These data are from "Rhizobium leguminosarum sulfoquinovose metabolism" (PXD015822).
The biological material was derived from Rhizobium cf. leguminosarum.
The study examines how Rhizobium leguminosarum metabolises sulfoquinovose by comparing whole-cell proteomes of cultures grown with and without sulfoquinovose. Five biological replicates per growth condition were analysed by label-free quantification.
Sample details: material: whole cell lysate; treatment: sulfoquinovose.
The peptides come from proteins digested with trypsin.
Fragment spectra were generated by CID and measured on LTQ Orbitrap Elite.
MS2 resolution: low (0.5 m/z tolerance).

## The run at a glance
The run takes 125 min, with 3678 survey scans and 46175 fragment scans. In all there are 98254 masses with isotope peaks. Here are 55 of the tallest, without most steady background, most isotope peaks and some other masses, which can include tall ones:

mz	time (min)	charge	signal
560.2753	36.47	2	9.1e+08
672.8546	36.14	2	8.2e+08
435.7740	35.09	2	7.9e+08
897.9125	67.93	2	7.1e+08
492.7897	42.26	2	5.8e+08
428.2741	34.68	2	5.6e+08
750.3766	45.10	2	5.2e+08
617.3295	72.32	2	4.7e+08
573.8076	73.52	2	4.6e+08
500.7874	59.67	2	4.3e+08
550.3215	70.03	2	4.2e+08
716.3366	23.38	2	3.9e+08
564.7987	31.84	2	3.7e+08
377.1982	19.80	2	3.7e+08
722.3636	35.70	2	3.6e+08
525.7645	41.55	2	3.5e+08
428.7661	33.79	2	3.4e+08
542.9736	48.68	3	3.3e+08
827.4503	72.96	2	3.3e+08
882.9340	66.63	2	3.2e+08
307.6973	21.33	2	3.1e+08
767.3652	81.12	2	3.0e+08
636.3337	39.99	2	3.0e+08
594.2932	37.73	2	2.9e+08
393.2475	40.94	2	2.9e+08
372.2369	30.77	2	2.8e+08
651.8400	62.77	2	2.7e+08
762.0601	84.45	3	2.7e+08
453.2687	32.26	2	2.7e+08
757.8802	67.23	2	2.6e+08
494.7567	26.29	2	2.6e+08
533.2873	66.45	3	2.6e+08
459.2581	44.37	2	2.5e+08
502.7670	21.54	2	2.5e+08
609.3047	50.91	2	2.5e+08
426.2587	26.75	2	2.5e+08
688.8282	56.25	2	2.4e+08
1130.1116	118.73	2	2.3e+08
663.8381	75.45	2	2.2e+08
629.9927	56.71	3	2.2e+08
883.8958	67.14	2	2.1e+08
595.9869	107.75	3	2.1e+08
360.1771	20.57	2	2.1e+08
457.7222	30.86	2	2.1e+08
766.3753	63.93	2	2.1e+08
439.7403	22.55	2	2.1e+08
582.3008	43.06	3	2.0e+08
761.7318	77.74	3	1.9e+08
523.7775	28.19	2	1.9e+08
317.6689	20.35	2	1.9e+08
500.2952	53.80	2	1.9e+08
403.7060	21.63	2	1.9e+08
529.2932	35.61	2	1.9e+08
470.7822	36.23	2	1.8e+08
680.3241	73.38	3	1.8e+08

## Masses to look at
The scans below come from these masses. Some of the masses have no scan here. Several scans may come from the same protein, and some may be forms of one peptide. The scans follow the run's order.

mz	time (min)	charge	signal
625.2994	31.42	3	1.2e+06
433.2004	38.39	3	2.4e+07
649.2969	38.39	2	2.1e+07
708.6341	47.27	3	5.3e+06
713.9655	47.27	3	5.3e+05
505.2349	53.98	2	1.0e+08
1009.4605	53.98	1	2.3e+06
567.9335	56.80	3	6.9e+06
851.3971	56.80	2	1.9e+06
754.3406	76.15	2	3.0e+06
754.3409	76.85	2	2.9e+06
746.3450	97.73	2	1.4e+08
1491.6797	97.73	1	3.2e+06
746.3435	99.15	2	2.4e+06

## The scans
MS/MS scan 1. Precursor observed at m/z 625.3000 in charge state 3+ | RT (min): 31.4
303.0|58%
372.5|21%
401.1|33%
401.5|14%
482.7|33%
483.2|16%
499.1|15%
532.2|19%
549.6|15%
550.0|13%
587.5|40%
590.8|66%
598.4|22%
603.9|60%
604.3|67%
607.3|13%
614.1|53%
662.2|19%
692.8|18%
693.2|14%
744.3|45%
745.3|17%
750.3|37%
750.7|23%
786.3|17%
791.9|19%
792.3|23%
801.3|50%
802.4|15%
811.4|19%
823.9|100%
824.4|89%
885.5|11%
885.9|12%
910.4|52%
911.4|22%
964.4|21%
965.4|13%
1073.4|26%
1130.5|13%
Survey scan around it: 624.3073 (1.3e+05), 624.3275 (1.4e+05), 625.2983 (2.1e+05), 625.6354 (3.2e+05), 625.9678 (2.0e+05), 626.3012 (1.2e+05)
Peaks accounted for:
  303.0 y2
  401.1 y7^2 or y3-NH3
  482.7 y8^2
  532.2 y4
  549.6 y14^3
  587.5 y15^3
  614.1 b11^2
  692.8 y12^2
  744.3 y6
  745.3 y6 M+1
  750.3 y13^2
  786.3 b14^2
  801.3 y7
  802.4 y7 M+1
  811.4 b7
  823.9 y14^2
  910.4 b8
  911.4 b8 M+1
  964.4 y8
  965.4 y8 M+1
  1073.4 b9
  1130.5 b10
Assignment: NLM(+15.99)DHIAVYGPDNDKR
Match probability: 99%
Source protein: Glutamine synthetase (A4U53_02630, A0A179BRW2, Rhizobium leguminosarum)

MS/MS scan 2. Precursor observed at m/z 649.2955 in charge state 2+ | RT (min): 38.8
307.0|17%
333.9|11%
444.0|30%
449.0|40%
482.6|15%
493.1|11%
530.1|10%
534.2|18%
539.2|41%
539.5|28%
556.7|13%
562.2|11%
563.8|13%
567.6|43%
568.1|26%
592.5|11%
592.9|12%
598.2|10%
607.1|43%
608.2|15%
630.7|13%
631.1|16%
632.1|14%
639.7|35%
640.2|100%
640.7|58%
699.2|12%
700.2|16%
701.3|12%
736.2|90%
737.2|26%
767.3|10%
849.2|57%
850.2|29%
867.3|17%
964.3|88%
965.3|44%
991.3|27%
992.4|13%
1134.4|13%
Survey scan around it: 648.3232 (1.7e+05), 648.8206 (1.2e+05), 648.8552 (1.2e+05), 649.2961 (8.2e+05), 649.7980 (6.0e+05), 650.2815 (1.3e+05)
Peaks accounted for:
  307.0 y2
  333.9 b3
  444.0 y3
  449.0 b4
  482.6 y7^2
  534.2 a5
  539.2 y8^2
  562.2 b5
  567.6 y9^2
  607.1 y4
  608.2 y4 M+1
  640.2 p-H2O^2
  736.2 y5
  737.2 y5 M+1
  849.2 y6
  850.2 y6 M+1
  964.3 y7
  965.3 y7 M+1
  991.3 b8
  992.4 b8 M+1
  1134.4 y9
Assignment: YGIDIEYHC(+57.02)K
Match probability: 99%
Source protein: Glutamine synthetase (A4U53_02630, A0A179BRW2, Rhizobium leguminosarum)

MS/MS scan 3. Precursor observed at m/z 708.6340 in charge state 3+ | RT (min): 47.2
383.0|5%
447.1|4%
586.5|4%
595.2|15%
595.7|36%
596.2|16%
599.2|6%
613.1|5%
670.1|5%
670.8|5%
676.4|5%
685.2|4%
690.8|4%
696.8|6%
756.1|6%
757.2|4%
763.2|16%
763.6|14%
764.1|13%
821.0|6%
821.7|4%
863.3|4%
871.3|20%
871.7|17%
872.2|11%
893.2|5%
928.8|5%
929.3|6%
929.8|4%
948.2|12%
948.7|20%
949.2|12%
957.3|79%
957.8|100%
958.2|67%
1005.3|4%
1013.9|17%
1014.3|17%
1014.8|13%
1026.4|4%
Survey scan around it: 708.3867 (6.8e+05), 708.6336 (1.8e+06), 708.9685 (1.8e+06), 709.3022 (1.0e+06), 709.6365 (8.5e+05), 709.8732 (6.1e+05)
Peaks accounted for:
  383.0 b4
  596.2 y5
  599.2 b6
  613.1 y11^2
  670.1 y12^2
  763.2 y13^2
  821.0 y14^2
  821.7 b15^2
  871.7 y15^2
  893.2 y7
  928.8 y16^2
  948.2 y17-H2O^2
  957.8 y17^2
  1014.3 y18^2
Assignment: PLGDTDWNGSGMHC(+57.02)NFSTK
Match probability: 99%
Source protein: Glutamine synthetase (A4U53_02630, A0A179BRW2, Rhizobium leguminosarum)

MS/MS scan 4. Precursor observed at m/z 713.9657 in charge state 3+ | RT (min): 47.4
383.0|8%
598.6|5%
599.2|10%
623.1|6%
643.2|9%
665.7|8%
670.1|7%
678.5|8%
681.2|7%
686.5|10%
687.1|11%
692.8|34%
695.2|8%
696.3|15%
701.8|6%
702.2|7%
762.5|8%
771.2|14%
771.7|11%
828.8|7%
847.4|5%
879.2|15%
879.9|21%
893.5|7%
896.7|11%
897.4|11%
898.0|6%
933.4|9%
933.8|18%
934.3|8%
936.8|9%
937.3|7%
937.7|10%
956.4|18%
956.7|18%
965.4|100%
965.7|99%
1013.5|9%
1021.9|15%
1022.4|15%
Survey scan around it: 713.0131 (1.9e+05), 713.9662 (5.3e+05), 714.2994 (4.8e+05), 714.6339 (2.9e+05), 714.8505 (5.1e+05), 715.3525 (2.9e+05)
Against scan 3, this peptide measures about 16.00 Da heavier. Shared peaks include scan 3's b4, b6 and y7. Shifted by that mass, divided by the ion's charge: that scan's y12^2 to 678.5, y13^2 to 771.2, y14^2 to 828.8, y15^2 to 879.2, y16^2 to 936.8.
Peaks accounted for:
  383.0 b4
  599.2 b6
  678.5 y12^2
  692.8 b13^2
  771.2 y13^2
  828.8 y14^2
  879.2 y15^2
  893.5 y7
  936.8 y16^2
  956.4 b9
  965.4 y17^2
  1021.9 y18^2
Assignment: PLGDTDWNGSGM(+15.99)HC(+57.02)NFSTK
Match probability: 98%
Source protein: Glutamine synthetase (A4U53_02630, A0A179BRW2, Rhizobium leguminosarum)

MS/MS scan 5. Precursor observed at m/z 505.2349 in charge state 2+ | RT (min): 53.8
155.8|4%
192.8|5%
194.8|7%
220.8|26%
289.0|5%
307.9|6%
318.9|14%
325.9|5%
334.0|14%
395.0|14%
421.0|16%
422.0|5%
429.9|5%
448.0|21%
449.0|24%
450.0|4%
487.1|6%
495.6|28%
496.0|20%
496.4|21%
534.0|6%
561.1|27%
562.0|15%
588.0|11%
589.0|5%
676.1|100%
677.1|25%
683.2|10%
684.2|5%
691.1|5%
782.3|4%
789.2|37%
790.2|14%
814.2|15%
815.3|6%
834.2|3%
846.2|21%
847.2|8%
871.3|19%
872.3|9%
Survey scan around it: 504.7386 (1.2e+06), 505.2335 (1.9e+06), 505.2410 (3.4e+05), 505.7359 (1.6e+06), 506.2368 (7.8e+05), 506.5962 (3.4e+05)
Relative to scan 2, the neutral mass is about 288.12 Da lighter. Shared peaks include scan 2's b3 and b4. Shifted by that mass: that scan's y3 to 155.8 (y1 here), y4 to 318.9 (y2 here), y5 to 448.0 (y3 here), y6 to 561.1 (y4 here), y7 to 676.1 (y5 here).
Peaks accounted for:
  155.8 y1
  192.8 a2
  220.8 b2
  318.9 y2
  334.0 b3
  395.0 y6^2
  421.0 a4
  448.0 y3
  449.0 b4
  450.0 b4 M+1
  496.0 p-H2O^2
  534.0 a5
  561.1 y4
  676.1 y5
  677.1 y5 M+1
  691.1 b6
  789.2 y6
  790.2 y6 M+1
  846.2 y7
  847.2 y7 M+1
Assignment: YGIDIEYH
Match probability: 99%
Source protein: Glutamine synthetase (A4U53_02630, A0A179BRW2, Rhizobium leguminosarum)

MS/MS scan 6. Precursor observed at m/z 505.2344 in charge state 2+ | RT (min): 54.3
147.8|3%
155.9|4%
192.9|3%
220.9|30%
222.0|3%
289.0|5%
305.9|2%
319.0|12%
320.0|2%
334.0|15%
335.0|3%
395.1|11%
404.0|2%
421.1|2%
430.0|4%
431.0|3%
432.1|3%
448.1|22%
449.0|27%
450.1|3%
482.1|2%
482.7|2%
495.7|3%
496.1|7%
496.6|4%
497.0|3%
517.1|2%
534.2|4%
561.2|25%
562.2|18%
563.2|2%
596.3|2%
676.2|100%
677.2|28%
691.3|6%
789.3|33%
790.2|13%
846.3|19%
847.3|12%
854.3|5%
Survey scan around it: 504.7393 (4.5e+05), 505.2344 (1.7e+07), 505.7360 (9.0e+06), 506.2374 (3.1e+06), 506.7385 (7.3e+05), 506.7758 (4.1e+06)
Same precursor as scan 5. Shared peaks include scan 5's y1, y2, y3, y4, y5, y6, y6^2 and y7.
Peaks accounted for:
  155.9 y1
  192.9 a2
  220.9 b2
  319.0 y2
  334.0 b3
  395.1 y6^2
  421.1 a4
  430.0 y3-H2O
  448.1 y3
  449.0 b4
  450.1 b4 M+1
  496.1 p-H2O^2
  534.2 a5
  561.2 y4
  676.2 y5
  677.2 y5 M+1
  691.3 b6
  789.3 y6
  790.2 y6 M+1
  846.3 y7
  847.3 y7 M+1
  854.3 b7
Assignment: YGIDIEYH
Match probability: 99%
Source protein: Glutamine synthetase (A4U53_02630, A0A179BRW2, Rhizobium leguminosarum)

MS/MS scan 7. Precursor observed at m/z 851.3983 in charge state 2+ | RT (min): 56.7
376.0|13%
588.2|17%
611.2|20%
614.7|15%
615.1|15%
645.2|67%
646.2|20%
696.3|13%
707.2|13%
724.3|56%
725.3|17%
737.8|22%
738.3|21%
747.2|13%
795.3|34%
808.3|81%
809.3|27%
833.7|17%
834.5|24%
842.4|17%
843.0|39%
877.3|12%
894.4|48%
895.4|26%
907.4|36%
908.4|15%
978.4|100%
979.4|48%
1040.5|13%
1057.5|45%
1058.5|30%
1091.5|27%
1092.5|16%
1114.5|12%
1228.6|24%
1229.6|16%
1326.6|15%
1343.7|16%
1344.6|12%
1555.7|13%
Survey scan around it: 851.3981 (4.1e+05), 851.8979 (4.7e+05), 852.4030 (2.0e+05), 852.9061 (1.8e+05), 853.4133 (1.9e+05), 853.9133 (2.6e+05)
Peaks accounted for:
  376.0 y3
  588.2 y5
  611.2 b5
  614.7 y11^2
  645.2 y6
  646.2 y6 M+1
  696.3 a6
  707.2 b6-NH3
  724.3 b6
  725.3 b6 M+1
  737.8 y13^2
  795.3 b7
  808.3 y7
  809.3 y7 M+1
  842.4 p-H2O^2
  877.3 b8-NH3
  894.4 b8
  895.4 b8 M+1
  907.4 y8
  908.4 y8 M+1
  978.4 y9
  979.4 y9 M+1
  1040.5 b9-NH3
  1057.5 b9
  1058.5 b9 M+1
  1091.5 y10
  1092.5 y10 M+1
  1114.5 b10
  1228.6 y11
  1229.6 y11 M+1
  1326.6 b12
  1343.7 y12
  1344.6 y12 M+1
  1555.7 b14
Assignment: NLMDHIAVYGPDNDK
Match probability: 99%
Source protein: Glutamine synthetase (A4U53_02630, A0A179BRW2, Rhizobium leguminosarum)

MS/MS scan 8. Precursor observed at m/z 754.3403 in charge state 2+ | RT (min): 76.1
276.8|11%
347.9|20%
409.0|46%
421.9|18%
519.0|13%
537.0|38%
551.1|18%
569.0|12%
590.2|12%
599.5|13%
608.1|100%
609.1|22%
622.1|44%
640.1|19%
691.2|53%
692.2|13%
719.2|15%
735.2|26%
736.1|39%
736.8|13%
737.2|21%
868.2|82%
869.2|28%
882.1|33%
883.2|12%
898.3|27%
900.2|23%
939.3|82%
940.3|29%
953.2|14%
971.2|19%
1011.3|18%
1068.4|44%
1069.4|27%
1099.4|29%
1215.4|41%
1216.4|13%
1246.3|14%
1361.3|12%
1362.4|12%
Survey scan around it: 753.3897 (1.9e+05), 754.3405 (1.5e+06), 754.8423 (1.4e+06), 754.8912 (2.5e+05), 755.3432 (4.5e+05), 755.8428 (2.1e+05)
Peaks accounted for:
  409.0 y3
  421.9 b3-H2O
  537.0 y4
  551.1 b4-H2O
  569.0 b4
  590.2 y5-H2O
  608.1 y5
  609.1 y5 M+1
  622.1 b5-H2O
  640.1 b5
  735.2 b6-H2O
  868.2 y7
  869.2 y7 M+1
  882.1 b7-H2O
  883.2 b7-H2O M+1
  900.2 b7
  939.3 y8
  940.3 y8 M+1
  953.2 b8-H2O
  971.2 b8
  1068.4 y9
  1069.4 y9 M+1
  1099.4 b9
  1215.4 y10
  1216.4 y10 M+1
  1246.3 b10
  1361.3 b11
  1362.4 b11 M+1
Assignment: EYFEALM(+15.99)AQFDK
Match probability: 99%
Source protein: Glutamine synthetase (A4U53_02630, A0A179BRW2, Rhizobium leguminosarum)

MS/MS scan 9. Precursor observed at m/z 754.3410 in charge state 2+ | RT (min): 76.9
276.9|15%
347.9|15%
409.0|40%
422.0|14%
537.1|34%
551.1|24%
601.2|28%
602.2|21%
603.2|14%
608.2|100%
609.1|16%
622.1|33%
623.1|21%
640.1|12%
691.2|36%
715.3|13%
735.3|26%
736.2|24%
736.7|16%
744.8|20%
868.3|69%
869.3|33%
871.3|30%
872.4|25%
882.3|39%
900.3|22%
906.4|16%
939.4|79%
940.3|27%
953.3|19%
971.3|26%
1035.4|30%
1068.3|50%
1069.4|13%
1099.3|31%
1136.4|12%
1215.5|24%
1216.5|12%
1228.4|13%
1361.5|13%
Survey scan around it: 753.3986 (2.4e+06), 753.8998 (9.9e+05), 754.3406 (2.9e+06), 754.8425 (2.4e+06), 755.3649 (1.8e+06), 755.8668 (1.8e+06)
The same precursor as scan 8. Shared peaks include scan 8's b9, y3, y4, y5, y7, y8, y9 and y10.
Peaks accounted for:
  409.0 y3
  422.0 b3-H2O
  537.1 y4
  551.1 b4-H2O
  608.2 y5
  609.1 y5 M+1
  622.1 b5-H2O
  640.1 b5
  735.3 b6-H2O
  868.3 y7
  869.3 y7 M+1
  882.3 b7-H2O
  900.3 b7
  939.4 y8
  940.3 y8 M+1
  953.3 b8-H2O
  971.3 b8
  1068.3 y9
  1069.4 y9 M+1
  1099.3 b9
  1215.5 y10
  1216.5 y10 M+1
  1228.4 b10-H2O
  1361.5 b11 or y11-NH3
Assignment: EYFEALM(+15.99)AQFDK
Match probability: 99%
Source protein: Glutamine synthetase (A4U53_02630, A0A179BRW2, Rhizobium leguminosarum)

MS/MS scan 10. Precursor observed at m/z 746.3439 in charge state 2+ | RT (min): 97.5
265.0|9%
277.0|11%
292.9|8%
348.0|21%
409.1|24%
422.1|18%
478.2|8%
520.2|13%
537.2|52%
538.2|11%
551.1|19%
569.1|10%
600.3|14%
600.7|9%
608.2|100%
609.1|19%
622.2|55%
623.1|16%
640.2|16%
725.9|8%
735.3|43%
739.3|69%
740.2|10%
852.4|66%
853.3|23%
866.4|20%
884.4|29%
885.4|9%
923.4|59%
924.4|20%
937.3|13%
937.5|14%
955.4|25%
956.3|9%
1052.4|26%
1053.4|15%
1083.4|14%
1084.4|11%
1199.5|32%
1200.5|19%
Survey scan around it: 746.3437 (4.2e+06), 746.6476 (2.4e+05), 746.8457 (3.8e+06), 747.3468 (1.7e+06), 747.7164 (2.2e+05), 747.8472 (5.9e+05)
Relative to scan 8, the neutral mass is about 15.99 Da lighter. The peaks in common include that scan's b4, b5, y3, y4 and y5. Shifted by that mass: that scan's b7 to 884.4, b8 to 955.4, b9 to 1083.4, y7 to 852.4, y8 to 923.4.
Peaks accounted for:
  265.0 a2
  292.9 b2
  409.1 y3
  422.1 b3-H2O
  520.2 y4-NH3
  537.2 y4
  538.2 y4 M+1
  551.1 b4-H2O
  569.1 b4
  600.3 y10^2
  608.2 y5
  609.1 y5 M+1
  622.2 b5-H2O
  623.1 b5-H2O M+1
  640.2 b5
  735.3 b6-H2O
  739.3 y6
  740.2 y6 M+1
  852.4 y7
  853.3 y7 M+1
  866.4 b7-H2O
  884.4 b7
  885.4 b7 M+1
  923.4 y8
  924.4 y8 M+1
  937.3 b8-H2O
  955.4 b8
  956.3 b8 M+1
  1052.4 y9
  1053.4 y9 M+1
  1083.4 b9
  1084.4 b9 M+1
  1199.5 y10
  1200.5 y10 M+1
Assignment: EYFEALMAQFDK
Match probability: 99%
Source protein: Glutamine synthetase (A4U53_02630, A0A179BRW2, Rhizobium leguminosarum)

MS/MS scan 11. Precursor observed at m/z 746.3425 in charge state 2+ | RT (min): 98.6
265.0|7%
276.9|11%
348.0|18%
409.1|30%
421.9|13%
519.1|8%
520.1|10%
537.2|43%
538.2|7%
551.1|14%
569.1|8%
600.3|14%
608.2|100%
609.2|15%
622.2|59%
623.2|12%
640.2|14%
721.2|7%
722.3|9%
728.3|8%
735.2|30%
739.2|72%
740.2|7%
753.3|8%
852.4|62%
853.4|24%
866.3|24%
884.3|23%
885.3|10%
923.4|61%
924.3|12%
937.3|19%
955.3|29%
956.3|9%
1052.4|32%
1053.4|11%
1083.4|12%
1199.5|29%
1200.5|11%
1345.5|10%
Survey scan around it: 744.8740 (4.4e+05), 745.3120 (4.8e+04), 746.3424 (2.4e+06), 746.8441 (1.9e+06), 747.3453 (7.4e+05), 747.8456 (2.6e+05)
The same precursor as scan 10. Recurring here: scan 10's y4, y5, y6, y7, y8, y9, y10 and y10^2.
Peaks accounted for:
  265.0 a2
  409.1 y3
  421.9 b3-H2O
  519.1 y4-H2O
  520.1 y4-NH3
  537.2 y4
  538.2 y4 M+1
  551.1 b4-H2O
  569.1 b4
  600.3 y10^2
  608.2 y5
  609.2 y5 M+1
  622.2 b5-H2O
  623.2 b5-H2O M+1
  640.2 b5
  721.2 y6-H2O
  722.3 y6-NH3
  735.2 b6-H2O
  739.2 y6
  740.2 y6 M+1
  753.3 b6
  852.4 y7
  853.4 y7 M+1
  866.3 b7-H2O
  884.3 b7
  885.3 b7 M+1
  923.4 y8
  924.3 y8 M+1
  937.3 b8-H2O
  955.3 b8
  956.3 b8 M+1
  1052.4 y9
  1053.4 y9 M+1
  1083.4 b9
  1199.5 y10
  1200.5 y10 M+1
  1345.5 b11
Assignment: EYFEALMAQFDK
Match probability: 99%
Source protein: Glutamine synthetase (A4U53_02630, A0A179BRW2, Rhizobium leguminosarum)

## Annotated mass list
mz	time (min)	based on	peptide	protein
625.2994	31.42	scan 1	NLM(+15.99)DHIAVYGPDNDKR	Glutamine synthetase (A0A179BRW2)
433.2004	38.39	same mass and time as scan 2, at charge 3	YGIDIEYHC(+57.02)K	Glutamine synthetase (A0A179BRW2)
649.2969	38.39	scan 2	YGIDIEYHC(+57.02)K	Glutamine synthetase (A0A179BRW2)
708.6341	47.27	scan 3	PLGDTDWNGSGMHC(+57.02)NFSTK	Glutamine synthetase (A0A179BRW2)
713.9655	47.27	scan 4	PLGDTDWNGSGM(+15.99)HC(+57.02)NFSTK	Glutamine synthetase (A0A179BRW2)
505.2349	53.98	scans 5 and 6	YGIDIEYH	Glutamine synthetase (A0A179BRW2)
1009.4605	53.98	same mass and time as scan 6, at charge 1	YGIDIEYH	Glutamine synthetase (A0A179BRW2)
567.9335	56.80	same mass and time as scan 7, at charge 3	NLMDHIAVYGPDNDK	Glutamine synthetase (A0A179BRW2)
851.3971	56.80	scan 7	NLMDHIAVYGPDNDK	Glutamine synthetase (A0A179BRW2)
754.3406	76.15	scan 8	EYFEALM(+15.99)AQFDK	Glutamine synthetase (A0A179BRW2)
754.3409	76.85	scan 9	EYFEALM(+15.99)AQFDK	Glutamine synthetase (A0A179BRW2)
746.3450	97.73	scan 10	EYFEALMAQFDK	Glutamine synthetase (A0A179BRW2)
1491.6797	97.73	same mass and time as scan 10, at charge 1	EYFEALMAQFDK	Glutamine synthetase (A0A179BRW2)
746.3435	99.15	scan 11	EYFEALMAQFDK	Glutamine synthetase (A0A179BRW2)

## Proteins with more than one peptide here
- Scans 1, 2, 3, 4, 5, 6, 7, 8, 9, 10 and 11: 6 peptides of Glutamine synthetase (A4U53_02630, A0A179BRW2, Rhizobium leguminosarum). These scans cover residues 208-236 and 245-272 of its 346 residues.